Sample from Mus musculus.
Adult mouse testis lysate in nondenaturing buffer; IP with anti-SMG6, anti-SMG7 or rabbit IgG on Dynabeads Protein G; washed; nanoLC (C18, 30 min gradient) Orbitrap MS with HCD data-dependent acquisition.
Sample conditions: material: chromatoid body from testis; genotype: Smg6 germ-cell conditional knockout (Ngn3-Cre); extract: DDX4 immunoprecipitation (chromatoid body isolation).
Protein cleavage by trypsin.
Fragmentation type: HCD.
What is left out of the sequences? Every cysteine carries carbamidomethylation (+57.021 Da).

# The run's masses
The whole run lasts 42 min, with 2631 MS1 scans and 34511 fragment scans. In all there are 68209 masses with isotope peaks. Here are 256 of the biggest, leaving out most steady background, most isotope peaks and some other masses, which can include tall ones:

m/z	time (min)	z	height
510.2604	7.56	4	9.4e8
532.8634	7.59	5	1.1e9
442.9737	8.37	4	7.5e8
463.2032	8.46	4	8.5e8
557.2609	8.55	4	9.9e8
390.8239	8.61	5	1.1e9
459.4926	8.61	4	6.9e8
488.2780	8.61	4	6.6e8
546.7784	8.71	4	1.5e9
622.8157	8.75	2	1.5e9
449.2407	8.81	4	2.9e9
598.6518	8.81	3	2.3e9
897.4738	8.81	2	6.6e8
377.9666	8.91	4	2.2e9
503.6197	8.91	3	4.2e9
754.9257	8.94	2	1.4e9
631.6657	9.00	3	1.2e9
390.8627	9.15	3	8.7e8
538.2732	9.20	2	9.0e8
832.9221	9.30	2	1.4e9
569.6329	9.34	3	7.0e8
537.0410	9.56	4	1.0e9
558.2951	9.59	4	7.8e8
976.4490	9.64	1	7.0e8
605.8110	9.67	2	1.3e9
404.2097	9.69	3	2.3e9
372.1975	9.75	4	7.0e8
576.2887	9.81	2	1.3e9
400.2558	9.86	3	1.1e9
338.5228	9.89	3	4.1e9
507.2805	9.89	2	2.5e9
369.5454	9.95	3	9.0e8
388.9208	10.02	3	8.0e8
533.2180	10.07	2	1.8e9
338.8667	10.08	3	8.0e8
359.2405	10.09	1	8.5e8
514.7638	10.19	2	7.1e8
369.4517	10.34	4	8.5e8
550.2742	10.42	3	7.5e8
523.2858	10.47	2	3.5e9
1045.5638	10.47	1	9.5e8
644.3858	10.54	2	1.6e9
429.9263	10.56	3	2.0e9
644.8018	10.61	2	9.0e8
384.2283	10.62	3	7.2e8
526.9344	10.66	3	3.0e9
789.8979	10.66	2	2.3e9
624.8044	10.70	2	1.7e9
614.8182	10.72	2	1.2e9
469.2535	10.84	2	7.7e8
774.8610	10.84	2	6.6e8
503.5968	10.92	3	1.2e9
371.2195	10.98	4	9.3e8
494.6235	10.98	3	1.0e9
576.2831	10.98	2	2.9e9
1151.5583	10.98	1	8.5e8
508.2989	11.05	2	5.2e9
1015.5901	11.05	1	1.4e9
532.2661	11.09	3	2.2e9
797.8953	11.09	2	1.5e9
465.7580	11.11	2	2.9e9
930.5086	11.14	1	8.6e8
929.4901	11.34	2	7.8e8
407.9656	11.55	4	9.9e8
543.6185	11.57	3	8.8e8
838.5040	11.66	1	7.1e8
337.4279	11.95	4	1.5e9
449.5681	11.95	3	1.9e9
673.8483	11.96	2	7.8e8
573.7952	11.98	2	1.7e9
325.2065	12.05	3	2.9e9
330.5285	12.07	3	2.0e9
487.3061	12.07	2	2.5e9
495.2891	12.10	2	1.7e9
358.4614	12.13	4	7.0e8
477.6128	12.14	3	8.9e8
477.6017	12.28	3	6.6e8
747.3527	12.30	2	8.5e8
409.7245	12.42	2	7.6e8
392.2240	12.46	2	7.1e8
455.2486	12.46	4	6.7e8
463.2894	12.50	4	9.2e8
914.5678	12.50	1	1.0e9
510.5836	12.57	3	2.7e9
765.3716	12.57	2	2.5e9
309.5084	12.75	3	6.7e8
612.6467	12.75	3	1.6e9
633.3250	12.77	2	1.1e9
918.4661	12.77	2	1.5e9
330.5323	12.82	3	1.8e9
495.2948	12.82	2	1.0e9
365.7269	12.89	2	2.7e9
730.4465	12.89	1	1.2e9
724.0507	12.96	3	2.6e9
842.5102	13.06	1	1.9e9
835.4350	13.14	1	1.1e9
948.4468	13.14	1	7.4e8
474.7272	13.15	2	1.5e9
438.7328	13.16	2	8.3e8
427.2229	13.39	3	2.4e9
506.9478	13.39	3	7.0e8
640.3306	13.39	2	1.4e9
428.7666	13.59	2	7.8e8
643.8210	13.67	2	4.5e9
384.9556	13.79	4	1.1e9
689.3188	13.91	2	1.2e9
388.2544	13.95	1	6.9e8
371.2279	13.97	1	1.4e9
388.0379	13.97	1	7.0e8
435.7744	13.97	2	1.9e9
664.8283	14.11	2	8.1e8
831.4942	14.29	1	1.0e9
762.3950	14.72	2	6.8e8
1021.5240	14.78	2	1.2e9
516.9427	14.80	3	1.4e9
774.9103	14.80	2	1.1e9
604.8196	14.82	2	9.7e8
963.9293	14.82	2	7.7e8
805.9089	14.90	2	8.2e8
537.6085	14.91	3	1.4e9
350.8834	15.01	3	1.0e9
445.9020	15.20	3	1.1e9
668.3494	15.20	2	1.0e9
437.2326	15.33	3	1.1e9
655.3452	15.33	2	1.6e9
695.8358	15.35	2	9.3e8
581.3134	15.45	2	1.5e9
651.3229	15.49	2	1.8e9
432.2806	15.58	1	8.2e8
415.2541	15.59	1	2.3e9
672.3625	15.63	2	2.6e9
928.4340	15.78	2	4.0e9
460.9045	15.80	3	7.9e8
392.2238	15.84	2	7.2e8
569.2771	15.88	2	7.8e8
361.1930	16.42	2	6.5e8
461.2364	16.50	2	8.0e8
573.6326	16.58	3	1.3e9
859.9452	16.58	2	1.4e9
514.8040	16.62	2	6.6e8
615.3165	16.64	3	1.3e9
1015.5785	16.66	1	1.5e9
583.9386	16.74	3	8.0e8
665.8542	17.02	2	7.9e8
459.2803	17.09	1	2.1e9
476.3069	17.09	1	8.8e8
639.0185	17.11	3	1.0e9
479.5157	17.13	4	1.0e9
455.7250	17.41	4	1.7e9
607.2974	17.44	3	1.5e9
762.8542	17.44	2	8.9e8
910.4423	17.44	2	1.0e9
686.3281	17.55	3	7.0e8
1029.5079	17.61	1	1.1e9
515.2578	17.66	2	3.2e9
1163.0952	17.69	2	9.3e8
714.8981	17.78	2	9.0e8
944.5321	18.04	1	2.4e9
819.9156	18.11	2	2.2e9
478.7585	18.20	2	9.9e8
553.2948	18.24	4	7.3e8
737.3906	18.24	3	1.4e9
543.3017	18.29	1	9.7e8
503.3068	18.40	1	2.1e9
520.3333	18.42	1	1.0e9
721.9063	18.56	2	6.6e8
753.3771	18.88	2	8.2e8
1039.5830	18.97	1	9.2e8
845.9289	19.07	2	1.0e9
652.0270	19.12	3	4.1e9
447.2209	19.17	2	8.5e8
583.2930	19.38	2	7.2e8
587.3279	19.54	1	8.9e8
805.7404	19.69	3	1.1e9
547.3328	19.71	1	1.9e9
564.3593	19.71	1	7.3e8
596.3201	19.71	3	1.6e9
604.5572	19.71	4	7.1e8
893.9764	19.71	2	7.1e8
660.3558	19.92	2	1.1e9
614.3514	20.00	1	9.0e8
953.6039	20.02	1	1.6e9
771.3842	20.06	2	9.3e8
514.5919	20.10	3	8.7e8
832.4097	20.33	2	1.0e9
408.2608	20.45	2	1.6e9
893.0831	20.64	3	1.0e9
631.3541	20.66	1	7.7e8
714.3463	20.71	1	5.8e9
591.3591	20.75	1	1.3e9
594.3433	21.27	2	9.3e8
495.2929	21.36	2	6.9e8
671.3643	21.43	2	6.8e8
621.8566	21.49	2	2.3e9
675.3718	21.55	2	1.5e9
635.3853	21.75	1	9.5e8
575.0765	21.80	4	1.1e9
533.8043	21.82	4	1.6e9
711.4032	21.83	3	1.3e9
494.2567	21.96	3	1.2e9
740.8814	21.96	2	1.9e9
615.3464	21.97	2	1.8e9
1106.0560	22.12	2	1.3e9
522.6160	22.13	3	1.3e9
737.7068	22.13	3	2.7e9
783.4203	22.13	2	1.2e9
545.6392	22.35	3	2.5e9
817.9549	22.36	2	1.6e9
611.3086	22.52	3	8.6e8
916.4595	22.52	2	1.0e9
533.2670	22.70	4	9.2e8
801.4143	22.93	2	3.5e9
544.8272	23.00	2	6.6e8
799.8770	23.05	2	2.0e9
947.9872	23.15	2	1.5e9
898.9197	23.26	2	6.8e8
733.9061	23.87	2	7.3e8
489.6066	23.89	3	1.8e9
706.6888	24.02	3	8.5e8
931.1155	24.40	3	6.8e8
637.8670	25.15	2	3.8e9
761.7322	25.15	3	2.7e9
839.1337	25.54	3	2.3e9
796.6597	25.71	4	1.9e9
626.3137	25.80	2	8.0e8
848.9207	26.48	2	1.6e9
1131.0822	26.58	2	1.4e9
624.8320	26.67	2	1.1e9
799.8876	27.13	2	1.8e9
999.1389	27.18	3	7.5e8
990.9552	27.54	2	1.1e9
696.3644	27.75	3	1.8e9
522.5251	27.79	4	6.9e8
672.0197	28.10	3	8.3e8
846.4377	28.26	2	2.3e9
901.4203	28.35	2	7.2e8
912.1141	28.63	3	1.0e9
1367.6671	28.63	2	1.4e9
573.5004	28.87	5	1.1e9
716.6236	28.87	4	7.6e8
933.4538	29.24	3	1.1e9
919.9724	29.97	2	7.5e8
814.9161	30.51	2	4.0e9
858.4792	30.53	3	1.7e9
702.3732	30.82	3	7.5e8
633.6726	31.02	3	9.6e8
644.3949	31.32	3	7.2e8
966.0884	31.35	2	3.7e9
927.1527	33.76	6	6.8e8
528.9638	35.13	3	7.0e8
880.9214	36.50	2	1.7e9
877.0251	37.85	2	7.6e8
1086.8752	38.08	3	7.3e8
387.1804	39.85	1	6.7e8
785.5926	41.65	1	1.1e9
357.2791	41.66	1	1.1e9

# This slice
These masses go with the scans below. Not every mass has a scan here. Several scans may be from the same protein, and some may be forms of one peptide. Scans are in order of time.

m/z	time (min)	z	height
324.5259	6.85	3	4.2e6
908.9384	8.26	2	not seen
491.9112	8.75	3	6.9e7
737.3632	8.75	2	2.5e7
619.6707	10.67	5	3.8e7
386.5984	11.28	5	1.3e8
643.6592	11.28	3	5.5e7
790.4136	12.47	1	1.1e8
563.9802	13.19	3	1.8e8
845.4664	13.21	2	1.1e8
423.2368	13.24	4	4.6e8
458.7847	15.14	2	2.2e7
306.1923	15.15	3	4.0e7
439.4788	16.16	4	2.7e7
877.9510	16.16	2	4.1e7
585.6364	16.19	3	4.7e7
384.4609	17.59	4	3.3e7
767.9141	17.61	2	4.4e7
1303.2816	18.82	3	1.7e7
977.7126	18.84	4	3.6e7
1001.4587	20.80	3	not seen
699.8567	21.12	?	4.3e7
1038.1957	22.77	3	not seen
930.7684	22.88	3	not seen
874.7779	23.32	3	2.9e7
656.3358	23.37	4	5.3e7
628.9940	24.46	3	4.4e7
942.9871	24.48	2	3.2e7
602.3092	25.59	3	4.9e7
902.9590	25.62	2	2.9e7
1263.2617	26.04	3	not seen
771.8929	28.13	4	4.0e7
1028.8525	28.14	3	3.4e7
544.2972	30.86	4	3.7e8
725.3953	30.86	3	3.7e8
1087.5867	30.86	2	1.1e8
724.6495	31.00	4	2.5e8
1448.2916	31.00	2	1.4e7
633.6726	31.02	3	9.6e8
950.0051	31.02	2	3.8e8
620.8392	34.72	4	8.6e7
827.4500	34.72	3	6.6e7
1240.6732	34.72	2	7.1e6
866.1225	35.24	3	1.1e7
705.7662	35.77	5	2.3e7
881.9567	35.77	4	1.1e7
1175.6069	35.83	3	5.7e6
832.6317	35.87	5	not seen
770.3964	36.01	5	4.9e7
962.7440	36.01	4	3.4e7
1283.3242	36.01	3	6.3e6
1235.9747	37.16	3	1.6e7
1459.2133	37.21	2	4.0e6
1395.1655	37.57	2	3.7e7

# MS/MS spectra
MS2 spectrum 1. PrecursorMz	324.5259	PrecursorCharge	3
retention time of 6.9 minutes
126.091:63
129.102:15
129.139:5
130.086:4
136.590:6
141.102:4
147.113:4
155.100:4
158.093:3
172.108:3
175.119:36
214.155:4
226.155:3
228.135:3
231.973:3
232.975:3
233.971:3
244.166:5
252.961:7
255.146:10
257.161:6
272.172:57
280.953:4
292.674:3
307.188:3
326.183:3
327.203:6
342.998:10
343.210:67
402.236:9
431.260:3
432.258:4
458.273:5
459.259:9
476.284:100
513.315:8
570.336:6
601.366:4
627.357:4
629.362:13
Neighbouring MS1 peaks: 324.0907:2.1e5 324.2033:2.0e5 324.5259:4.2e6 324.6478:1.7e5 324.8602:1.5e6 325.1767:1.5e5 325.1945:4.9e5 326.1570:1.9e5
Shortlist: {"KKTPTGSPR": "tentative, 40%", "something else": "tentative, 60%"}
Ion assignments:
272.172 y2
175.119 y1
129.102 b2^2
255.146 y2-17
136.590 y2^2
327.203 internal-KTP
158.093 y1-17
307.188 b6^2

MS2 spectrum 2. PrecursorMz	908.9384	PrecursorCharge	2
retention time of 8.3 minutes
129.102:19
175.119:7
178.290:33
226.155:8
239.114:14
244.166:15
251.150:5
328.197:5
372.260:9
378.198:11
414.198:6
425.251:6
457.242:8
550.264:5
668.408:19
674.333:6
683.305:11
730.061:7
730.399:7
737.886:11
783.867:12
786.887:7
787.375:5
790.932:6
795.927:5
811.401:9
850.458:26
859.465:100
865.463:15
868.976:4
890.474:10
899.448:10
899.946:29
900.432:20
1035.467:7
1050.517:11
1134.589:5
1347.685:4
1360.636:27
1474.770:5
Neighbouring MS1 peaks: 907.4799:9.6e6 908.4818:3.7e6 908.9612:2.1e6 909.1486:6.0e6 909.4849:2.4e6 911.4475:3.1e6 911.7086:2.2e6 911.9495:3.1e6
Shortlist: {"AKQEPEVNGGSGDAVSSGK": "tentative, 60%", "something else": "tentative, 40%"}
Ion assignments:
1360.636 y15
900.432 prec-17^2
129.102 y1-18
378.198 y4
457.242 b4
1035.467 y12
328.197 b3

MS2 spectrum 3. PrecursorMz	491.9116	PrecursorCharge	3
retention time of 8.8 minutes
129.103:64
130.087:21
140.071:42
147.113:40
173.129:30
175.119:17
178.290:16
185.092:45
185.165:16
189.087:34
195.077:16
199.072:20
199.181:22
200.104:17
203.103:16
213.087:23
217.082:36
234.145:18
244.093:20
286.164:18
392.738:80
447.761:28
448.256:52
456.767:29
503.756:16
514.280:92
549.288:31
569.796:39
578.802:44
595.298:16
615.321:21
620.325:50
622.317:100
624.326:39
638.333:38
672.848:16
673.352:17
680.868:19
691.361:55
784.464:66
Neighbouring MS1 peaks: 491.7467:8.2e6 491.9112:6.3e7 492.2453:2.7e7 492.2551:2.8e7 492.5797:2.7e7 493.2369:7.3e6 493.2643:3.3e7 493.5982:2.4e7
Shortlist: {"ETSEDQPIRAAEK": "firm, 99%"}
Ion assignments:
622.317 y11^2
514.280 y9^2
392.738 y7^2
784.464 y7
129.103 y1-18
448.256 y8-17^2
578.802 y10^2
147.113 y1
569.796 y10-18^2
217.082 internal-SE
189.087 internal-TS
456.767 y8^2
447.761 y8-18^2
213.087 b2-18
130.087 y1-17
244.093 internal-DQ
199.072 internal-SE-18
673.352 y12^2 M+1
672.848 y12^2
203.103 a2

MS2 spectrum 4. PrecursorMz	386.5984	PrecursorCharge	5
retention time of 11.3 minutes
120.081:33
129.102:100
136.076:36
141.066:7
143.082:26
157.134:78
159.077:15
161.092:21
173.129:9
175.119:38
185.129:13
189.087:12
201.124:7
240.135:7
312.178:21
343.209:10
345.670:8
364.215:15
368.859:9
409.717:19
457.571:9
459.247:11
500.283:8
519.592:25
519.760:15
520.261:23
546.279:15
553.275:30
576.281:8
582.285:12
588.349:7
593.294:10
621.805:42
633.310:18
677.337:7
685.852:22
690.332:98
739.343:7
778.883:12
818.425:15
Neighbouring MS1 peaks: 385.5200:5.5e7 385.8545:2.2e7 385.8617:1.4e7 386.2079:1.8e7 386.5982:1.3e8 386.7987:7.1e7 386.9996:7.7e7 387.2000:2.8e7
Shortlist: {"ALSTGEKGFGYKGSSFHR": "firm, 99%"}
Ion assignments:
690.332 y6
157.134 a2
621.805 y11^2
175.119 y1
136.076 Y immonium
120.081 F immonium
553.275 y15^3
519.592 y14^3
685.852 y12^2
161.092 internal-ST-28
312.178 y2
409.717 y7^2
633.310 y5
546.279 y4
159.077 internal-TG
818.425 y7
519.760 y9^2
185.129 b2
189.087 internal-ST
582.285 y16^3
778.883 y14^2
459.247 y3
593.294 y10^2
173.129 internal-LS-28
457.571 y12^3
345.670 y6^2
677.337 y12-17^2
141.066 internal-TG-18
201.124 internal-LS

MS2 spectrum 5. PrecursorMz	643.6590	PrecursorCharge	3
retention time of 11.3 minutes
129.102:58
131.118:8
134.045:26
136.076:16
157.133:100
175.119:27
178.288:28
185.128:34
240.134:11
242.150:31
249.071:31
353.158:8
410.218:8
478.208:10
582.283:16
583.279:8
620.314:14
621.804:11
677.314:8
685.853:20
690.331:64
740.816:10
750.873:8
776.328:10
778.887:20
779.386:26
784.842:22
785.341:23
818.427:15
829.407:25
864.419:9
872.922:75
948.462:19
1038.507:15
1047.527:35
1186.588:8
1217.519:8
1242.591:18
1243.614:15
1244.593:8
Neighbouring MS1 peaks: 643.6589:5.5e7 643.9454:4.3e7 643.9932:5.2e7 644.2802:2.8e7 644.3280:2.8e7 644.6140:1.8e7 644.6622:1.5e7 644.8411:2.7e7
The same neutral mass as scan 4, at another charge and at about the same time. Shared peaks include that scan's b2, y1, y6, y7, y11^2, y12^2, y14^2 and y16^3.
Shortlist: {"ALSTGEKGFGYKGSSFHR": "firm, 99%"}
Ion assignments:
157.133 a2
872.922 y16^2
690.331 y6
185.128 b2
175.119 y1
779.386 y14^2 M+1
829.407 y15^2
778.887 y14^2
685.853 y12^2
1242.591 y11
582.283 y16^3
136.076 Y immonium
818.427 y7
1038.507 y9
621.804 y11^2

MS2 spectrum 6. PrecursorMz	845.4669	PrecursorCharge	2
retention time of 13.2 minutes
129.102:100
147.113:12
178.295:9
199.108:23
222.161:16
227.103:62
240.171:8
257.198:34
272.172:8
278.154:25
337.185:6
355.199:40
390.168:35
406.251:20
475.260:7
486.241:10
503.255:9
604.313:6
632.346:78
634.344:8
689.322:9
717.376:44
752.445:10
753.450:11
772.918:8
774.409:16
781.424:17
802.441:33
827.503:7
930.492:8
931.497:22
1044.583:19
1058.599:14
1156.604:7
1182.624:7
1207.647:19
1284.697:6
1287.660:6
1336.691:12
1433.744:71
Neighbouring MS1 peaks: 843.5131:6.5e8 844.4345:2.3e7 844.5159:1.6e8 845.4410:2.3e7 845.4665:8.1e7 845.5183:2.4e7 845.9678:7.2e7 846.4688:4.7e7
Shortlist: {"KKPEYLEGLPEKMK": "firm, 99%"}
Ion assignments:
129.102 y1-18
632.346 y5
1433.744 y12
227.103 internal-PE
717.376 y12^2
355.199 internal-KPE
390.168 internal-PEY
257.198 b2
278.154 y2
199.108 internal-PE-28
931.497 y8
406.251 y3
1207.647 y10
1044.583 y9
781.424 y13^2
1058.599 b9
1336.691 y11
147.113 y1
486.241 internal-PEKM
503.255 internal-PEYL
689.322 internal-PEYLEG
240.171 b2-17
772.918 y13-17^2
1284.697 b11

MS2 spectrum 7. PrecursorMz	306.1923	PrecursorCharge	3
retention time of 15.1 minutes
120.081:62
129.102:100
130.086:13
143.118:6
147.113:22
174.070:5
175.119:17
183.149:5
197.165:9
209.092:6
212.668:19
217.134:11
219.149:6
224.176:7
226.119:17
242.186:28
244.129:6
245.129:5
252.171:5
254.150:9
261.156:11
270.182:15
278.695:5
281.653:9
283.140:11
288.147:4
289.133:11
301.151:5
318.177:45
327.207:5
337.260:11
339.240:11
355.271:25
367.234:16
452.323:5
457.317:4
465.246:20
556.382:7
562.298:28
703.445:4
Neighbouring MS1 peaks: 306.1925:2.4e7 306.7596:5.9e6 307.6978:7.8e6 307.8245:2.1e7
Shortlist: {"LKIPFGNK": "firm, 99%"}
Ion assignments:
129.102 y1-18
120.081 F immonium
318.177 y3
242.186 b2
562.298 y5
355.271 b3
147.113 y1
465.246 y4
130.086 y1-17
337.260 b3-18
339.240 internal-KIP
261.156 y2
217.134 internal-PF-28
281.653 y5^2
224.176 b2-18
244.129 y2-17
452.323 b4
301.151 y3-17
245.129 internal-PF

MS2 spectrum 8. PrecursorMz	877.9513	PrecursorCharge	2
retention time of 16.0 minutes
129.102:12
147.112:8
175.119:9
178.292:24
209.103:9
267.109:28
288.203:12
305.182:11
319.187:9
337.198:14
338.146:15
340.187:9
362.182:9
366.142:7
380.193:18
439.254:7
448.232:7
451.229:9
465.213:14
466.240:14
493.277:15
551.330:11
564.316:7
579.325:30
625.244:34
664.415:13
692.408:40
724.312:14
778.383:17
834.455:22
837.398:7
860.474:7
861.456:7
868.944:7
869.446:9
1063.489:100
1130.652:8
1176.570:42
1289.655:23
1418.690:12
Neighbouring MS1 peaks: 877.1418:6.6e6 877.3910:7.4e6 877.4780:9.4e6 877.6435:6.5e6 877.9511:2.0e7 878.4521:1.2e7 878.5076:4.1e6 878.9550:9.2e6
Shortlist: {"KAHEILPELVCCSAK": "firm, 99%"}
Ion assignments:
1063.489 y9
1176.570 y10
692.408 b6
625.244 y5
579.325 b5
267.109 internal-HE
1289.655 y11
380.193 internal-HEI
778.383 y13^2
338.146 internal-AHE
493.277 internal-HEIL
466.240 b4
724.312 y6
465.213 y4
337.198 b3
664.415 a6
1418.690 y12
129.102 y1-18
551.330 a5
305.182 y3
319.187 b3-18
209.103 internal-AH
869.446 prec-18^2 M+1
340.187 internal-LPE
362.182 internal-HEI-18
451.229 internal-AHEI
147.112 y1
1130.652 b10
837.398 y7
439.254 internal-PELV
868.944 prec-18^2
448.232 b4-18

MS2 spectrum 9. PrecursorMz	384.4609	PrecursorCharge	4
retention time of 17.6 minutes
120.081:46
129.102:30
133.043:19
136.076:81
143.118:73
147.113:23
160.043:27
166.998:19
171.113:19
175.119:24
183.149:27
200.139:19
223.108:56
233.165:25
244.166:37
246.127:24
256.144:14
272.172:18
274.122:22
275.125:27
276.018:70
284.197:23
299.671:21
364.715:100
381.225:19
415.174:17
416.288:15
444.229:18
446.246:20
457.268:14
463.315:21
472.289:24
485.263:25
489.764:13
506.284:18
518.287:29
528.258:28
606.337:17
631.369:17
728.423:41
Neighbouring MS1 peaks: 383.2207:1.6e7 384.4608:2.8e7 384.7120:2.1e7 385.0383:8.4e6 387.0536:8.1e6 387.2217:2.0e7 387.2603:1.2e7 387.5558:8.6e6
Shortlist: {"GLICISYPLHHPK": "firm, 99%"}
Ion assignments:
364.715 y6^2
136.076 Y immonium
143.118 a2
728.423 y6
244.166 y2
129.102 y1-18
518.287 y4
275.125 internal-HH
485.263 internal-PLHH
246.127 internal-IC-28
147.113 y1
284.197 b3
274.122 internal-IC
446.246 y7^2
133.043 C(cam) immonium
171.113 b2
381.225 y3
444.229 b4
631.369 y5
489.764 y8^2

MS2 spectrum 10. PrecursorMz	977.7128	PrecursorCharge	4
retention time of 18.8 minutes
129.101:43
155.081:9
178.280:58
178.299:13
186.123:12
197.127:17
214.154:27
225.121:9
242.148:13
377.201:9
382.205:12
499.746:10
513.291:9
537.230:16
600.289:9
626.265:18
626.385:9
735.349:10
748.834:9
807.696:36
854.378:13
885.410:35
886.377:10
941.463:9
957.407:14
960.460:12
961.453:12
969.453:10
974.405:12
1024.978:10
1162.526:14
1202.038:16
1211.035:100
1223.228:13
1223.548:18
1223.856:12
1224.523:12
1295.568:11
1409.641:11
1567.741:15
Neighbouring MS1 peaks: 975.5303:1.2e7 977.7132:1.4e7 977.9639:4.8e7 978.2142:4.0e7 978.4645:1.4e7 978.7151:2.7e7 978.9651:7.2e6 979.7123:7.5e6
Shortlist: {"QLTESSEEAKEAAIPGLNEDEVASGKTEQESLCTEK": "good, 90%"}
Ion assignments:
1211.035 y22^2
129.101 y1-18
807.696 y22^3
214.154 a2
537.230 y4
1202.038 y22-18^2
1567.741 y14
957.407 b9-18
1162.526 y21^2
242.148 b2
1224.523 y10
186.123 internal-GK
382.205 internal-PGLN
1409.641 y12
735.349 b14-18^2
886.377 b8-18
155.081 internal-PG
748.834 y13^2
225.121 b2-17
377.201 y3

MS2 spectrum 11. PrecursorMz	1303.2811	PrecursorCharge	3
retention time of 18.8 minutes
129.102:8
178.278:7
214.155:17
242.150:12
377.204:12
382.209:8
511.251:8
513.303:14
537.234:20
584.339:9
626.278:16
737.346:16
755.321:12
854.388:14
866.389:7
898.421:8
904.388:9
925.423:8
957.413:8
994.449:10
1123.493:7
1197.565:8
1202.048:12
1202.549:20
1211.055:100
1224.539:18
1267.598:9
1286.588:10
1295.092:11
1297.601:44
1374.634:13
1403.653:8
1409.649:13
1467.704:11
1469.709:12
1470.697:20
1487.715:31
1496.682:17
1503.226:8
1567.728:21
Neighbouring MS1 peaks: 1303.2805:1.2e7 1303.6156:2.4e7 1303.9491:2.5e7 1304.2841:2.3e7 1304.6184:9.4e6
The same neutral mass as scan 10, in a different charge state and at about the same time. Shared peaks include scan 10's b2, y3, y4, y10, y12, y14 and y22^2.
Shortlist: {"QLTESSEEAKEAAIPGLNEDEVASGKTEQESLCTEK": "good, 90%"}
Ion assignments:
1211.055 y22^2
1297.601 prec-17^3
1487.715 b14
1567.728 y14
1470.697 b14-17
537.234 y4
1202.549 y22-17^2
1224.539 y10
214.155 a2
1496.682 y13
626.278 internal-PGLNED
737.346 y6
1374.634 b13
1409.649 y12
377.204 y3
242.150 b2
1469.709 b14-18
1202.048 y22-18^2
994.449 y8
1267.598 y23^2
904.388 b8
382.209 internal-PGLN
1197.565 b23-18^2
511.251 internal-PGLNE
129.102 y1-18
957.413 b9-18
898.421 y16^2
866.389 y7
1123.493 y9

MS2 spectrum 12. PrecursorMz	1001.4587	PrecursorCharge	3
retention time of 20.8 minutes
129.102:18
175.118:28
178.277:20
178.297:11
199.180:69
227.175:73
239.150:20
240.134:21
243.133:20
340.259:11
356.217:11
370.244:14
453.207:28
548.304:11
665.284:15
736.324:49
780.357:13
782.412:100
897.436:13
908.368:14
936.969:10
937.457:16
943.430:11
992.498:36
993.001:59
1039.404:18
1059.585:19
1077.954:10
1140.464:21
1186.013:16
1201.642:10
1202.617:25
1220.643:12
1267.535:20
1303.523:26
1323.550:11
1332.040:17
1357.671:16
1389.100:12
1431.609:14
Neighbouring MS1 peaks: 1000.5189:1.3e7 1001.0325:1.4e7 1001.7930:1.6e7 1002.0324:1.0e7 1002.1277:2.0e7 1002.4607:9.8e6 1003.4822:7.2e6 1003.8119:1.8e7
Shortlist: {"LLLEYTDTSYEDKKYTMGDAPDYDR": "firm, 99%"}
Ion assignments:
227.175 b2
199.180 a2
736.324 y6
453.207 y3
175.118 y1
1303.523 y11
1140.464 y10
1267.535 y21^2
243.133 internal-LE
1039.404 y9
1332.040 y22^2
1186.013 y20^2
665.284 y5
908.368 y8
1431.609 y12
780.357 y13^2
340.259 b3
1323.550 y22-17^2
356.217 internal-LLE
1077.954 y18^2
Likely also present: QKLFQFLQADPHNSLSK (2+, m/z 1001.03): b3 370.244, y5 548.304, y7 782.412, y8 897.436

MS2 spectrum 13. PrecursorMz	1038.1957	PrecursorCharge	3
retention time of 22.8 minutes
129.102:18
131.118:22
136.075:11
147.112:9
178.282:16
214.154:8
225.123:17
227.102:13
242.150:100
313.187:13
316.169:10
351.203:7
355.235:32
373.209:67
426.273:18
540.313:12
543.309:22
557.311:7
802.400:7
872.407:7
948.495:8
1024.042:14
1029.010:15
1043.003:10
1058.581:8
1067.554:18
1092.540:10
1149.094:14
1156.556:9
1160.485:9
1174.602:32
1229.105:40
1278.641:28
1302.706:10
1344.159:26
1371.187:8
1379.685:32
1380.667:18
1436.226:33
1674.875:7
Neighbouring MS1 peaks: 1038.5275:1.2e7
Shortlist: {"IQLAMVCYSPDFEKKKPEYLEGLPEK": "firm, 99%"}
Ion assignments:
242.150 b2
373.209 y3
1229.105 y20^2
1436.226 y24^2
355.235 b3
1379.685 y23^2
1174.602 y10
1278.641 y21^2
1344.159 y22^2
543.309 y5
1067.554 y18^2
129.102 y1-18
426.273 b4
225.123 b2-17
1149.094 y19^2
1024.042 y17^2
313.187 internal-QLA
227.102 internal-PE
136.075 Y immonium
316.169 internal-LAM
1302.706 y11
147.112 y1
948.495 y8
214.154 a2
557.311 b5

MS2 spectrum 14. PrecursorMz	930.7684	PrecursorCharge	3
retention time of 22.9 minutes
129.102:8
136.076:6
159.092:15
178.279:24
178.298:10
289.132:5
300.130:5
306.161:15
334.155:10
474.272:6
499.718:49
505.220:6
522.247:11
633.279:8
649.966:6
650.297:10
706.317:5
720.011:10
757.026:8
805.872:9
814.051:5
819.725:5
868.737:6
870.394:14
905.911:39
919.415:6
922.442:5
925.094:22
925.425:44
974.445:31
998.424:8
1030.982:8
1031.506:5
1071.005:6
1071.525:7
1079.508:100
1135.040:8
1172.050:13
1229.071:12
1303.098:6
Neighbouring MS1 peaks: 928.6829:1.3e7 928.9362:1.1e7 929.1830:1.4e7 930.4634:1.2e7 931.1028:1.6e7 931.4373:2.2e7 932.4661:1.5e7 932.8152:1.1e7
Shortlist: {"WFNGQPIHAELSPVTDFREACCR": "good, 90%"}
Ion assignments:
1079.508 y18^2
499.718 y7^2
925.425 prec-17^3 M+1
905.911 y15^2
974.445 y16^2
925.094 prec-17^3
159.092 W immonium
306.161 a2
870.394 y14^2
1172.050 y20^2
1229.071 y21^2
334.155 b2
805.872 y13^2
633.279 b5
998.424 y7
1030.982 y17^2
505.220 b4
868.737 y22^3
1071.005 y18-17^2
300.130 internal-NGQ

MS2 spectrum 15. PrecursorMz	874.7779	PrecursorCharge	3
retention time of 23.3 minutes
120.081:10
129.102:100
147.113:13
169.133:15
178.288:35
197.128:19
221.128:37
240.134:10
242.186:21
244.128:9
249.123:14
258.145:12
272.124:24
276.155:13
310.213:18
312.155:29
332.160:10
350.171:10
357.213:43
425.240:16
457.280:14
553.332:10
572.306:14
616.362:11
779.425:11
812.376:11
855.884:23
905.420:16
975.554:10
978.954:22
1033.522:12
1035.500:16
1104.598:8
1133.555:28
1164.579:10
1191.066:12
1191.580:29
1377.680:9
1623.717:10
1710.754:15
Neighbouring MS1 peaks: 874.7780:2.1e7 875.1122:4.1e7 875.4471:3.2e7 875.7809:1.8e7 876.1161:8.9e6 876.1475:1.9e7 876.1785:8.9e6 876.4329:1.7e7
Shortlist: {"IKDPVLFVSGSADEMCEKNLLEK": "firm, 99%"}
Ion assignments:
129.102 y1-18
357.213 b3
312.155 internal-DPV
1133.555 y20^2
855.884 y15^2
978.954 y17^2
242.186 b2
197.128 internal-PV
310.213 internal-PVL
425.240 internal-DPVL
1035.500 y18^2
905.420 y16^2
1710.754 y15
169.133 internal-PV-28
457.280 internal-PVLF
276.155 y2
147.113 y1
258.145 y2-18
1033.522 y8
1191.066 y21^2
616.362 y5
812.376 y14^2
120.081 F immonium
1623.717 y14
553.332 b5
1164.579 y9
244.128 internal-KD

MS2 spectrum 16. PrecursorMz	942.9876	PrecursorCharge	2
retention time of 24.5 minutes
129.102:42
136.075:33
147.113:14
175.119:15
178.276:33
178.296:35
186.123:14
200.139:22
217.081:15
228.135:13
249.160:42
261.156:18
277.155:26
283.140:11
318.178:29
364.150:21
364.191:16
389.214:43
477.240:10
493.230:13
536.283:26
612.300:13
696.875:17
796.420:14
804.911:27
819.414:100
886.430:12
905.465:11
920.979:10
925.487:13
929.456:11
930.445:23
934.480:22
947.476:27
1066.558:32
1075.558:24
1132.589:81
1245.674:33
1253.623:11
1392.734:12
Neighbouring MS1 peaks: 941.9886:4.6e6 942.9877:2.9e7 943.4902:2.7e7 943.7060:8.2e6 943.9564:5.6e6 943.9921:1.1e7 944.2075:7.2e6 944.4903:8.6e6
Shortlist: {"LYSEFLGKQPWFAGNK": "firm, 99%"}
Ion assignments:
819.414 y7
1132.589 y10
389.214 y4
129.102 y1-18
249.160 a2
136.075 Y immonium
1245.674 y11
1066.558 b9
318.178 y3
804.911 y14^2
947.476 y8
536.283 y5
277.155 b2
1075.558 y9
930.445 y8-17
934.480 prec-17^2
364.150 internal-SEF
261.156 y2
696.875 y12^2
364.191 b3
217.081 internal-SE
186.123 internal-GK
147.113 y1
493.230 b4
1392.734 y12

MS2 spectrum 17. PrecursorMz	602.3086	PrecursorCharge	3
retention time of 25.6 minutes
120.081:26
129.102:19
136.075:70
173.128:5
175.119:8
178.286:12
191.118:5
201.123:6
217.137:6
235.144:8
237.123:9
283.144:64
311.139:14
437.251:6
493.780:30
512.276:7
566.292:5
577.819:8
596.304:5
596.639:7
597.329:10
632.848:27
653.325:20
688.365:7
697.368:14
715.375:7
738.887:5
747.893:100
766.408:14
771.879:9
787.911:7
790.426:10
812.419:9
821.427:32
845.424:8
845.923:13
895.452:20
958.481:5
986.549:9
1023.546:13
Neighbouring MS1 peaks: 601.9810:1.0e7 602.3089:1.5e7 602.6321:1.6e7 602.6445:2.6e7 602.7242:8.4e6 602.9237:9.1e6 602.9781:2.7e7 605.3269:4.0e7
Shortlist: {"YFTEAGLKELSEYVR": "firm, 99%"}
Ion assignments:
747.893 y13^2
136.075 Y immonium
283.144 a2
821.427 y14^2
632.848 y11^2
120.081 F immonium
895.452 y7
653.325 y5
311.139 b2
697.368 y12^2
766.408 y6
1023.546 y8
597.329 y10^2
812.419 y14-18^2
175.119 y1
596.639 prec-18^3 M+1
688.365 y12-18^2
512.276 y8^2
437.251 y3
201.123 internal-LS
596.304 prec-18^3
738.887 y13-18^2
173.128 internal-LS-28
566.292 y4

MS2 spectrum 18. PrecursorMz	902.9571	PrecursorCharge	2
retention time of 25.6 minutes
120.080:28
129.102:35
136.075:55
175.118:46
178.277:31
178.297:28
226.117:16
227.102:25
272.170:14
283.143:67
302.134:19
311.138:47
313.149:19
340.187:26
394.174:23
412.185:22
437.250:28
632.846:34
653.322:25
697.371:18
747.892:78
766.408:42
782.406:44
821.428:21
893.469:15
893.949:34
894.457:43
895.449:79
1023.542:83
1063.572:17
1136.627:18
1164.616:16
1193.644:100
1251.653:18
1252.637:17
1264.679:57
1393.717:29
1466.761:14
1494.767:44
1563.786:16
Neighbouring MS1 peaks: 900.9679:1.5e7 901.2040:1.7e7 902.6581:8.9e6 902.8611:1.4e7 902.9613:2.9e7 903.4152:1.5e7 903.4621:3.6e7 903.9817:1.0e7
The same neutral mass as scan 17, in a different charge state and at about the same time. The peaks in common include that scan's y5, y6, y7, y8, y11^2, y12^2, y13^2 and y14^2.
Shortlist: {"YFTEAGLKELSEYVR": "firm, 99%"}
Ion assignments:
1193.644 y10
1023.542 y8
895.449 y7
747.892 y13^2
283.143 a2
1264.679 y11
136.075 Y immonium
311.138 b2
175.118 y1
1494.767 y13
894.457 prec-18^2 M+1
766.408 y6
632.846 y11^2
893.949 prec-18^2
1393.717 y12
120.080 F immonium
437.250 y3
653.322 y5
394.174 b3-18
412.185 b3
821.428 y14^2
302.134 internal-TEA
697.371 y12^2
1136.627 y9

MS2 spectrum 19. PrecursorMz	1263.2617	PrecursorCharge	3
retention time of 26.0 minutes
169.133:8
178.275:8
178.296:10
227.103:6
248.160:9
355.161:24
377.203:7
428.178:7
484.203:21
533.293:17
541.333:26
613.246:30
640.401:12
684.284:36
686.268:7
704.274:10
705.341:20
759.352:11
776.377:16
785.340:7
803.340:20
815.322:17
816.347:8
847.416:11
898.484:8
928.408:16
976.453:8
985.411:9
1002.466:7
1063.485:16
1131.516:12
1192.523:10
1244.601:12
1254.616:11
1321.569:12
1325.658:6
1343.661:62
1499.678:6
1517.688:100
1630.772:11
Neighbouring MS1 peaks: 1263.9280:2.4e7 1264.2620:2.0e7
Shortlist: {"DGSSVEEVKAELVPEQEEAMLPVEESEAAGDGVETK": "firm, 99%"}
Ion assignments:
1517.688 y15
1343.661 b13
684.284 internal-PEQEEA
613.246 internal-PEQEE
355.161 internal-PEQ
484.203 internal-PEQE
803.340 b8
705.341 y7
533.293 y5
776.377 y8
1063.485 y11
1321.569 y13
1131.516 b11
1244.601 b12
759.352 y15^2
847.416 y9
1630.772 y16
704.274 b7
1192.523 y12
248.160 y2
976.453 y10
686.268 b7-18
377.203 y3
428.178 b5-18
785.340 b8-18
1002.466 b10
1499.678 y15-18
1325.658 b13-18
227.103 internal-PE

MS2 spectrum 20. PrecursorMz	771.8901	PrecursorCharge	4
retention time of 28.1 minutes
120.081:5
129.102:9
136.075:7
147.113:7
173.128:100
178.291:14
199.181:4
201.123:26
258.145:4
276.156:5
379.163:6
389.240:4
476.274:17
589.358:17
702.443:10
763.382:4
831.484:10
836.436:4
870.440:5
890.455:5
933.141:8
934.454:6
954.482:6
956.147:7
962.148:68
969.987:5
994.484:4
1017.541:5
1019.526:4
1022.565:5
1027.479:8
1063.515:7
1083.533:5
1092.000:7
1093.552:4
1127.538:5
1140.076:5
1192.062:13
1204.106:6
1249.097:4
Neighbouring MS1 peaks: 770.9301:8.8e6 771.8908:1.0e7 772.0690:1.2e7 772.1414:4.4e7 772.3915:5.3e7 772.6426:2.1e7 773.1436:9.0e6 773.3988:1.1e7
Shortlist: {"SISGAYVQNKEFRETVEEGEEIISLEK": "firm, 99%"}
Ion assignments:
173.128 a2
962.148 y25^3
201.123 b2
589.358 y5
476.274 y4
1192.062 b21^2
831.484 y7
702.443 y6
129.102 y1-18
933.141 y24^3
136.075 Y immonium
147.113 y1
379.163 internal-SGAY
954.482 y16^2
1204.106 y20^2
120.081 F immonium
1017.541 y9
969.987 b17^2
276.156 y2
1127.538 b20^2
1140.076 y19^2
890.455 y22^3
870.440 b23^3
258.145 y2-18
389.240 y3

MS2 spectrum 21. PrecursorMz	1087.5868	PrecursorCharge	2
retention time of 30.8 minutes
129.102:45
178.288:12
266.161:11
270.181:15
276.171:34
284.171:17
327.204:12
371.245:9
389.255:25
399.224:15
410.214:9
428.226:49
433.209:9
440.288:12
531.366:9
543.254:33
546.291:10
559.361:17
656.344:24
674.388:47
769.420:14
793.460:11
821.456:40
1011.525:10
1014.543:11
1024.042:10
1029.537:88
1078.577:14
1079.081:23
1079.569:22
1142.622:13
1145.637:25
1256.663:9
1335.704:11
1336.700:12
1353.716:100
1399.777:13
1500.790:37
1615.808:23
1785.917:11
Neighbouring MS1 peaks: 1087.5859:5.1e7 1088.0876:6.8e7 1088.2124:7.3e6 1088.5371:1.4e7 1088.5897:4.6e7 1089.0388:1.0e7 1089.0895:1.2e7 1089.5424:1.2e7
Shortlist: {"FKLGLDFPNLPYLIDGSHK": "firm, 99%"}
Ion assignments:
1353.716 y12
1029.537 y9
428.226 y4
674.388 b6
129.102 y1-18
821.456 b7
1500.790 y13
276.171 b2
543.254 y5
1145.637 b10
389.255 b3
1079.081 prec-17^2
1615.808 y14
559.361 b5
284.171 y2
399.224 internal-LGLD
769.420 y7
1078.577 prec-18^2
1142.622 y10
1336.700 y12-17
1785.917 y16
1335.704 y12-18
266.161 y2-18
793.460 a7
1011.525 y9-18
1256.663 y11
410.214 y4-18
371.245 b3-18
531.366 a5
433.209 internal-GLDF

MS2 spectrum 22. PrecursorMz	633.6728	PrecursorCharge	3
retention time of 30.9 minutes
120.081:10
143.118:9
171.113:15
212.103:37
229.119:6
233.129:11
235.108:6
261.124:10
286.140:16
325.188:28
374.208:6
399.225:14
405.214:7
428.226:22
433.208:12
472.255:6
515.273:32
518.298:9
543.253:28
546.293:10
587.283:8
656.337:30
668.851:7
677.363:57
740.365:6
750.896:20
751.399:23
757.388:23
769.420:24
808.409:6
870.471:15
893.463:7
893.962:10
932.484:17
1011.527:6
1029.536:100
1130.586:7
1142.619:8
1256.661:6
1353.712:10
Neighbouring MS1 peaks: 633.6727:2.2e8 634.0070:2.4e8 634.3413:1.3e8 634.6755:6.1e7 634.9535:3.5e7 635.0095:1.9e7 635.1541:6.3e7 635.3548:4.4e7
Relative to scan 21, the neutral mass is about 275.16 Da lighter. Recurring here: that scan's y4, y5, y7, y9, y10, y11 and y12. Shifted by that mass: scan 21's b6 to 399.225 (b4 here), b7 to 546.293 (b5 here), b10 to 870.471 (b8 here).
Shortlist: {"LGLDFPNLPYLIDGSHK": "firm, 99%"}
Ion assignments:
1029.536 y9
677.363 y12^2
212.103 internal-PN
515.273 y9^2
656.337 y6
325.188 internal-PNL
543.253 y5
769.420 y7
757.388 b7
751.399 y13^2 M+1
428.226 y4
750.896 y13^2
932.484 y8
286.140 internal-GLD
171.113 b2
870.471 b8
399.225 b4
433.208 internal-GLDF
233.129 internal-PY-28
546.293 b5
261.124 internal-PY
1353.712 y12
120.081 F immonium
893.962 y16^2 M+1
143.118 a2
518.298 a5
1142.619 y10
893.463 y16^2
668.851 y12-17^2
1130.586 b10
229.119 internal-LD
740.365 b7-17
1011.527 y9-18
808.409 y14^2
1256.661 y11
374.208 internal-LPY
472.255 internal-FPNL

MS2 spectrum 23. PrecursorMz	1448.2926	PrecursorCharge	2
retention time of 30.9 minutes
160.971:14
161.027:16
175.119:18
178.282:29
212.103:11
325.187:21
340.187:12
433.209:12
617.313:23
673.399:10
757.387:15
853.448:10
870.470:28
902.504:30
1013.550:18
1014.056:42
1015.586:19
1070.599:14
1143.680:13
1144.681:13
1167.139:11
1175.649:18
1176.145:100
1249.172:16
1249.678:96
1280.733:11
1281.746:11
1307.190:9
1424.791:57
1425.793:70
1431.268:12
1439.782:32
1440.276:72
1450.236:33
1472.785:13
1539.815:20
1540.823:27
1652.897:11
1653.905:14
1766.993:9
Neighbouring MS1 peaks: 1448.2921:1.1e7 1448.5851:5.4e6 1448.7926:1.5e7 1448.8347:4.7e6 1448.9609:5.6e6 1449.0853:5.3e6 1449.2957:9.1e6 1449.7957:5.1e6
Relative to scan 22, the neutral mass is about 996.57 Da heavier. Shared peaks include scan 22's b7 and b8. Shifted by that mass, divided by the ion's charge: that scan's y4 to 1424.791 (y13 here), y5 to 1539.815 (y14 here), y6 to 1652.897 (y15 here), y9^2 to 1013.550 (y18^2 here), y12^2 to 1175.649 (y21^2 here).
Shortlist: {"LGLDFPNLPYLIDGSHKITQSNAILR": "firm, 99%"}
Ion assignments:
1440.276 prec-17^2 M+1
1425.793 y13 M+1
1424.791 y13
1014.056 y18^2 M+1
1439.782 prec-17^2
902.504 y8
870.470 b8
1540.823 y14 M+1
325.187 internal-PNL
1539.815 y14
1015.586 y9
1175.649 y21^2
1013.550 y18^2
175.119 y1
1249.172 y22^2
757.387 b7
1653.905 y15 M+1
1144.681 y10 M+1
1143.680 y10
433.209 internal-GLDF
1652.897 y15
1281.746 y11 M+1
1280.733 y11
1167.139 y21-17^2
673.399 y6
853.448 b8-17

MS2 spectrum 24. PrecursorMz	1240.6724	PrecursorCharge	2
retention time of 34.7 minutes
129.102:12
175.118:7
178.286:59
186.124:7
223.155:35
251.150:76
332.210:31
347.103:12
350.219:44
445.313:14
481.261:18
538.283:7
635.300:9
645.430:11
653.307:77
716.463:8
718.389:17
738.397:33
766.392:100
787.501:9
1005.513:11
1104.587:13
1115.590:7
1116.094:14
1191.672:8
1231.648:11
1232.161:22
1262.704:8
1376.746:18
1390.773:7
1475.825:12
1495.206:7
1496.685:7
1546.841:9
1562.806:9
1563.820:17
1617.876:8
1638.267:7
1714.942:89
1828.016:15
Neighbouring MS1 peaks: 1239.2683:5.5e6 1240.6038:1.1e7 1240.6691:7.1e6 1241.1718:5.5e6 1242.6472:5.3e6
Shortlist: {"HLVMGDIPAAVNAFQEAASLLGKK": "firm, 99%"}
Ion assignments:
766.392 b7
1714.942 y17
653.307 b6
251.150 b2
350.219 b3
223.155 a2
738.397 a7
332.210 b3-18
1232.161 prec-17^2
481.261 b4
1376.746 y13
1828.016 y18
1116.094 y22^2 M+1
445.313 y4
1104.587 b11
1475.825 y14
129.102 y1-18
1231.648 prec-18^2
645.430 y6
1005.513 b10
1546.841 y15
787.501 y8
635.300 b6-18
1191.672 y11
1262.704 y12
1617.876 y16
716.463 y7
1115.590 y22^2
186.124 internal-GK
538.283 b5

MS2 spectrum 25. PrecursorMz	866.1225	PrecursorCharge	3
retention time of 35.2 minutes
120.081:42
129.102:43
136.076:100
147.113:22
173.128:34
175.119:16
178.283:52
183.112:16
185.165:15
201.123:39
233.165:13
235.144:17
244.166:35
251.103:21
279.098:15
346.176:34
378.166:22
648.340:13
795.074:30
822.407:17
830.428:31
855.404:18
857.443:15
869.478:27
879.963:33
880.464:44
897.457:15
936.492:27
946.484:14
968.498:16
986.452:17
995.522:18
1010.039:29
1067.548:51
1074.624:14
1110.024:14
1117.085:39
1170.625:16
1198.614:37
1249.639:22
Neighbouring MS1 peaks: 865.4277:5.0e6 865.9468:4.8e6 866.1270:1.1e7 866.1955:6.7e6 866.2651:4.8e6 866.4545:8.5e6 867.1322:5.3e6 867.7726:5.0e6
Shortlist: {"VTYVDFLVYDVLDQHRIFEPK": "good, 90%"}
Ion assignments:
136.076 Y immonium
1067.548 y17^2
880.464 y14^2 M+1
129.102 y1-18
120.081 F immonium
201.123 b2
1117.085 y18^2
1198.614 y19^2
244.166 y2
346.176 b3-18
173.128 a2
879.963 y14^2
830.428 y13^2
1010.039 y16^2
378.166 internal-YVD
147.113 y1
251.103 internal-YD-28
183.112 b2-18
279.098 internal-YD

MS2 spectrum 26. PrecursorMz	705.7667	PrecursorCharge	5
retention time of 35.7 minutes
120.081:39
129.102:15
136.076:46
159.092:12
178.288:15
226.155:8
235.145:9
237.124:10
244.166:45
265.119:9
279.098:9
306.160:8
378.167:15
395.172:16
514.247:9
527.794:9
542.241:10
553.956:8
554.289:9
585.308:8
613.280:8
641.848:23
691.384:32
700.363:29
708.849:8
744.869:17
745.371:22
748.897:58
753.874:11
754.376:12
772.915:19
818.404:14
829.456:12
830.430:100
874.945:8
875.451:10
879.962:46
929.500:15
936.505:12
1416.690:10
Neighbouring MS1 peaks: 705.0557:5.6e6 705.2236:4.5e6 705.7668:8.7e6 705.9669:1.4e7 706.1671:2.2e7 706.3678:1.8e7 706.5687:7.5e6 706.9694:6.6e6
Against scan 25, this peptide measures about 928.45 Da heavier. Recurring here: that scan's y2, y13^2 and y14^2.
Shortlist: {"QPWFAGNKVTYVDFLVYDVLDQHRIFEPK": "good, 90%"}
Ion assignments:
830.430 y13^2
748.897 y12^2
879.962 y14^2
136.076 Y immonium
244.166 y2
120.081 F immonium
691.384 y11^2
641.848 y10^2
745.371 b13-18^2 M+1
744.869 b13-18^2
395.172 b3-17
378.167 internal-YVD
129.102 y1-18
818.404 b14-18^2
754.376 b13^2 M+1
159.092 W immonium
936.505 y15^2
753.874 b13^2
875.451 b15-18^2 M+1
542.241 b4-17
237.124 internal-TY-28
554.289 y13^3 M+1
279.098 internal-YD
527.794 y8^2
265.119 internal-TY
585.308 y9^2
226.155 y2-18
613.280 b5-17
553.956 y13^3
874.945 b15-18^2

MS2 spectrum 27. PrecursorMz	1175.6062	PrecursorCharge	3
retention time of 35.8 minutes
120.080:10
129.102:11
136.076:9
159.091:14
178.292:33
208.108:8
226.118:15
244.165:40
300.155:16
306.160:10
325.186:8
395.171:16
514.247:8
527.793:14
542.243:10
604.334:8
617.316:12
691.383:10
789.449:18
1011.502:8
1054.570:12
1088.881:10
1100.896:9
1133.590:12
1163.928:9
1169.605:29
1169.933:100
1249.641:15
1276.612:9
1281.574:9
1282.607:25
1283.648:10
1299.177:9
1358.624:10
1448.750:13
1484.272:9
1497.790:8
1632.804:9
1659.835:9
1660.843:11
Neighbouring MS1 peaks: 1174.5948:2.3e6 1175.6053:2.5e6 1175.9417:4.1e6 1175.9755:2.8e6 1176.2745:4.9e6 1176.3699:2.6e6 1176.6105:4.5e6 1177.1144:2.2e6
The same neutral mass as scan 26, in a different charge state and at about the same time. The peaks in common include scan 26's y2, y8^2 and y11^2.
Shortlist: {"QPWFAGNKVTYVDFLVYDVLDQHRIFEPK": "good, 90%"}
Ion assignments:
1169.933 prec-17^3
244.165 y2
1169.605 y9
395.171 b3-17
226.118 b2
159.091 W immonium
527.793 y8^2
1054.570 y8
1660.843 y13 M+1
129.102 y1-18
542.243 b4-17
120.080 F immonium
691.383 y11^2
1659.835 y13
136.076 Y immonium
1632.804 b27-17^2
1011.502 b9-17
208.108 b2-18

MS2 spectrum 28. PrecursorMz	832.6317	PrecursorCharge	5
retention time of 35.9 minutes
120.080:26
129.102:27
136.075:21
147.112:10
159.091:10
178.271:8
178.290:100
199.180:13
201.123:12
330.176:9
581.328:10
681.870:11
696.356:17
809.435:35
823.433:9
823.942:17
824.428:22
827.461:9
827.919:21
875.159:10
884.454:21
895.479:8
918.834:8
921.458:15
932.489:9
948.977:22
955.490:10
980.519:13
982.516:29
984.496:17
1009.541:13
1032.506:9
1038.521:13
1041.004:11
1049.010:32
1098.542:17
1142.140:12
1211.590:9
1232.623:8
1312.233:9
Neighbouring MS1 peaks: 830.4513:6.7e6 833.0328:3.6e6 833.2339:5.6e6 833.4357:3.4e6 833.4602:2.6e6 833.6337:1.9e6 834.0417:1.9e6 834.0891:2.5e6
Shortlist: {"LYSVHQEGNKNVGLDIEAEVPAVKDMLEASILDTYLGK": "good, 90%"}
Ion assignments:
809.435 y7
1049.010 b19^2
982.516 y18^2
129.102 y1-18
948.977 b17^2
884.454 b16^2
136.075 Y immonium
827.919 b15^2
984.496 b18^2
696.356 y6
1098.542 b20^2
1009.541 y9
147.112 y1
581.328 y5

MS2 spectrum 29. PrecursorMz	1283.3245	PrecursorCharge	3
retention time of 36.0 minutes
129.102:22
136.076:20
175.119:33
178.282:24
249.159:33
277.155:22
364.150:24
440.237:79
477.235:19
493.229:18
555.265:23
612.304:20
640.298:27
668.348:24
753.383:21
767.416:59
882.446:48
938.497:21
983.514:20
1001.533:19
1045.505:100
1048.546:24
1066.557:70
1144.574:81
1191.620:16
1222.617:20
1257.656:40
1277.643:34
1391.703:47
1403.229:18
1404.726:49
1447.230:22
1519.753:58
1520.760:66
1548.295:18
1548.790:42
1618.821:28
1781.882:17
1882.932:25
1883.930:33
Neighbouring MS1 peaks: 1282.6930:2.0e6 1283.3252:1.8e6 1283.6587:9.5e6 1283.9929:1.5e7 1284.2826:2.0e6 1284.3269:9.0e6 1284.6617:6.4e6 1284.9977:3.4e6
Against scan 16, this peptide measures about 1962.99 Da heavier. The peaks in common include that scan's b2, b4 and b9.
Shortlist: {"LYSEFLGKQPWFAGNKVTYVDFLVYDVLDQHR": "firm, 99%"}
Ion assignments:
1045.505 y8
1144.574 y9
440.237 y3
1066.557 b9
1520.760 y12 M+1
767.416 y6
1519.753 y12
1404.726 y11
882.446 y7
1391.703 y23^2
1548.790 y26^2 M+1
1257.656 y10
1277.643 prec-17^3
1883.930 y15 M+1
175.119 y1
249.159 a2
1618.821 y13
640.298 b5
1882.932 y15
668.348 y5
364.150 internal-SEF
1048.546 b9-18
555.265 y4
277.155 b2
1447.230 y24-17^2
753.383 b6
938.497 b8
136.076 Y immonium
612.304 a5
983.514 b17^2
1222.617 b21^2
477.235 internal-SEFL
1548.295 y26^2
493.229 b4
1781.882 y14

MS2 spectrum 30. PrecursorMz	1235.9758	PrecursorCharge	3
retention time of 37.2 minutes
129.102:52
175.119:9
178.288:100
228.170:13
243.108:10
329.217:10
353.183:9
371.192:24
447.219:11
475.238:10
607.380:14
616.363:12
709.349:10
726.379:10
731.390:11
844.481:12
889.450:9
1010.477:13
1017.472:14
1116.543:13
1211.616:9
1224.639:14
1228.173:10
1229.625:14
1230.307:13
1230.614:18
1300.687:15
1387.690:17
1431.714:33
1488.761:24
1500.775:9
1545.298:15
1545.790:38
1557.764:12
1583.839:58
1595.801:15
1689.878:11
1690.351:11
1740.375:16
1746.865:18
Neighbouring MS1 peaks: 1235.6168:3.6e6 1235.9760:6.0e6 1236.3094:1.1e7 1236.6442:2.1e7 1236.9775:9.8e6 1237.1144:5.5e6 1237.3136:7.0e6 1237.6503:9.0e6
Shortlist: {"VKTSTVDLPIESQLLWQLDREMLGLYTENEGK": "tentative, 60%", "something else": "tentative, 40%"}
Ion assignments:
129.102 y1-18
1545.790 y26^2
1431.714 y24^2
228.170 b2
1230.307 prec-17^3
1010.477 y9
616.363 b6
844.481 b8
447.219 y4
731.390 b7
329.217 b3

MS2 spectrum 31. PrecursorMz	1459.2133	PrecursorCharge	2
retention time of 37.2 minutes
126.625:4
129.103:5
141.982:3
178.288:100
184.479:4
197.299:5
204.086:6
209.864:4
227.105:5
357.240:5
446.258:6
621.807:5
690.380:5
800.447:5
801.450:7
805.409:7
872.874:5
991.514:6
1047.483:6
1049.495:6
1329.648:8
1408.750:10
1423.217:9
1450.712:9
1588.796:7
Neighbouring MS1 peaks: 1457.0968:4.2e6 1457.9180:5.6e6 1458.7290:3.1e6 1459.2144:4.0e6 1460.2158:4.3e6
Shortlist: {"KSLQENEEEEIGNLELAWDMLDLAK": "tentative, 60%", "something else": "tentative, 40%"}
Ion assignments:
1450.712 prec-17^2
1588.796 y14
805.409 y7
446.258 y4
129.103 y1-18
690.380 y6

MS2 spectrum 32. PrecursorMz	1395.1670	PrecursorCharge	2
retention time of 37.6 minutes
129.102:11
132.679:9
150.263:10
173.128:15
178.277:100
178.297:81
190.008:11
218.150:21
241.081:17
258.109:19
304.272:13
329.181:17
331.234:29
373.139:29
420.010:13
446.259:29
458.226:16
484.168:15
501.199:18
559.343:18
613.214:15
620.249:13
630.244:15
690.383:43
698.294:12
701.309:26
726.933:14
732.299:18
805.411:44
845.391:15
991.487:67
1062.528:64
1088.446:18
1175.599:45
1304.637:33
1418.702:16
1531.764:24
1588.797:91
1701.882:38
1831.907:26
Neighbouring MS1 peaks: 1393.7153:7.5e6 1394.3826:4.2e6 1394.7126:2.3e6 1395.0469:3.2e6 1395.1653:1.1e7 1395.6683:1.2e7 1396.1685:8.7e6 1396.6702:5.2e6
Shortlist: {"SLQENEEEEIGNLELAWDMLDLAK": "firm, 99%"}
Ion assignments:
1588.797 y14
991.487 y8
1062.528 y9
1175.599 y10
805.411 y7
690.383 y6
1701.882 y15
1304.637 y11
331.234 y3
446.259 y4
701.309 b6
1531.764 y13
218.150 y2
258.109 internal-QE
559.343 y5
1088.446 b9
329.181 b3
458.226 b4
173.128 a2
129.102 y1-18

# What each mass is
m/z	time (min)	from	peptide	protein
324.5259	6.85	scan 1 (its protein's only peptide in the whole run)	KKTPTGSPR (only a guess)	Zfp663, if the peptide is right (rests on one peptide)
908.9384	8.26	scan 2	AKQEPEVNGGSGDAVSSGK (uncertain)	Nasp, if the peptide is right
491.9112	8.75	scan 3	ETSEDQPIRAAEK	Nasp
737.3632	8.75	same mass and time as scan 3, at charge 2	ETSEDQPIRAAEK	Nasp
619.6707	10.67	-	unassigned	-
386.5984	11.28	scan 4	ALSTGEKGFGYKGSSFHR	Ppia
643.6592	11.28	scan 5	ALSTGEKGFGYKGSSFHR	Ppia
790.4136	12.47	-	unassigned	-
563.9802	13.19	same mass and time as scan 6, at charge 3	KKPEYLEGLPEKMK	Gstm2
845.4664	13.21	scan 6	KKPEYLEGLPEKMK	Gstm2
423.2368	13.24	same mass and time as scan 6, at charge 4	KKPEYLEGLPEKMK	Gstm2
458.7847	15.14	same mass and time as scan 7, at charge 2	LKIPFGNK	Tex30
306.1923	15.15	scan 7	LKIPFGNK	Tex30
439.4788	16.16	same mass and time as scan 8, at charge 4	KAHEILPELVCCSAK	Cct8
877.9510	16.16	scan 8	KAHEILPELVCCSAK	Cct8
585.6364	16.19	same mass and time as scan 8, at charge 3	KAHEILPELVCCSAK	Cct8
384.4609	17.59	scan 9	GLICISYPLHHPK	Tex30
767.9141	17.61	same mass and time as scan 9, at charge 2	GLICISYPLHHPK	Tex30
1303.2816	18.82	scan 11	QLTESSEEAKEAAIPGLNEDEVASGKTEQESLCTEK	Nasp
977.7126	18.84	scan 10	QLTESSEEAKEAAIPGLNEDEVASGKTEQESLCTEK	Nasp
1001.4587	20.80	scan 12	LLLEYTDTSYEDKKYTMGDAPDYDR	Gstm2
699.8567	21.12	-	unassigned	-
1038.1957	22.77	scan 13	IQLAMVCYSPDFEKKKPEYLEGLPEK	Gstm2
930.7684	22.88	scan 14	WFNGQPIHAELSPVTDFREACCR	U2af1
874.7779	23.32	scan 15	IKDPVLFVSGSADEMCEKNLLEK	Tex30
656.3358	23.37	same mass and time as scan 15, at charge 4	IKDPVLFVSGSADEMCEKNLLEK	Tex30
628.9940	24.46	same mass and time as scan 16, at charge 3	LYSEFLGKQPWFAGNK	Gstm2
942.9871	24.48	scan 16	LYSEFLGKQPWFAGNK	Gstm2
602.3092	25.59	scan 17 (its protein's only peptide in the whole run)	YFTEAGLKELSEYVR	Bzw1 (rests on one peptide)
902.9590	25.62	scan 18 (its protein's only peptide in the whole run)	YFTEAGLKELSEYVR	Bzw1 (rests on one peptide)
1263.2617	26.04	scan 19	DGSSVEEVKAELVPEQEEAMLPVEESEAAGDGVETK	Nasp
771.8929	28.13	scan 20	SISGAYVQNKEFRETVEEGEEIISLEK	Nasp
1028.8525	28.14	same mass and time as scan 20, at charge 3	SISGAYVQNKEFRETVEEGEEIISLEK	Nasp
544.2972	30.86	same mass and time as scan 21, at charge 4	FKLGLDFPNLPYLIDGSHK	Gstm2 (or a close relative)
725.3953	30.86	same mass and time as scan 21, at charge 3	FKLGLDFPNLPYLIDGSHK	Gstm2 (or a close relative)
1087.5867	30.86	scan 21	FKLGLDFPNLPYLIDGSHK	Gstm2 (or a close relative)
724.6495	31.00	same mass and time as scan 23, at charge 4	LGLDFPNLPYLIDGSHKITQSNAILR	Gstm2 (or a close relative)
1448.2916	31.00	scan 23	LGLDFPNLPYLIDGSHKITQSNAILR	Gstm2 (or a close relative)
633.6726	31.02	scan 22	LGLDFPNLPYLIDGSHK	Gstm2 (or a close relative)
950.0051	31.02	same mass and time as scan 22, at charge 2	LGLDFPNLPYLIDGSHK	Gstm2 (or a close relative)
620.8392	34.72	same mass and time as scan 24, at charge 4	HLVMGDIPAAVNAFQEAASLLGKK	Nasp
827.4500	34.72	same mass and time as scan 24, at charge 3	HLVMGDIPAAVNAFQEAASLLGKK	Nasp
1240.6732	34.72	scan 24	HLVMGDIPAAVNAFQEAASLLGKK	Nasp
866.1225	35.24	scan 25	VTYVDFLVYDVLDQHRIFEPK	Gstm2
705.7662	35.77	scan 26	QPWFAGNKVTYVDFLVYDVLDQHRIFEPK	Gstm2
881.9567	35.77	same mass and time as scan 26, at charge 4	QPWFAGNKVTYVDFLVYDVLDQHRIFEPK	Gstm2
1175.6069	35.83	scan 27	QPWFAGNKVTYVDFLVYDVLDQHRIFEPK	Gstm2
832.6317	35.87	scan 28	LYSVHQEGNKNVGLDIEAEVPAVKDMLEASILDTYLGK	Cct8
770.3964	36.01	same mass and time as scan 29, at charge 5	LYSEFLGKQPWFAGNKVTYVDFLVYDVLDQHR	Gstm2
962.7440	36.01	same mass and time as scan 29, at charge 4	LYSEFLGKQPWFAGNKVTYVDFLVYDVLDQHR	Gstm2
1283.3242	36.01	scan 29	LYSEFLGKQPWFAGNKVTYVDFLVYDVLDQHR	Gstm2
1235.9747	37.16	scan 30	VKTSTVDLPIESQLLWQLDREMLGLYTENEGK (uncertain)	Hspa4, if the peptide is right
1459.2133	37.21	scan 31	KSLQENEEEEIGNLELAWDMLDLAK (uncertain)	Nasp, if the peptide is right
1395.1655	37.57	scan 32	SLQENEEEEIGNLELAWDMLDLAK	Nasp

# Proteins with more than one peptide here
- Scans 3, 10, 11, 19, 20, 24 and 32: 6 peptides of Nuclear autoantigenic sperm protein (Nasp, Q99MD9). These scans cover residues 53-76, 204-239, 242-268, 272-284, 393-428 and 489-512 of its 773 residues. Scans 2 and 31 may belong here too.
- Scans 6, 12, 13, 16, 21, 22, 23, 25, 26, 27 and 29: 10 peptides of Glutathione S-transferase Mu 2 (Gstm2, P15626). These scans cover residues 19-43, 51-78 and 109-173 of its 218 residues. 3 of the peptides could also come from a close relative.
- Scans 7, 9 and 15: 3 peptides of Testis-expressed protein 30 (Tex30, Q3TUU5). These scans cover residues 8-15, 126-138 and 151-173 of its 225 residues.
- Scans 8 and 28: 2 peptides of T-complex protein 1 subunit theta (Cct8, P42932). These scans cover residues 138-152 and 467-504 of its 548 residues.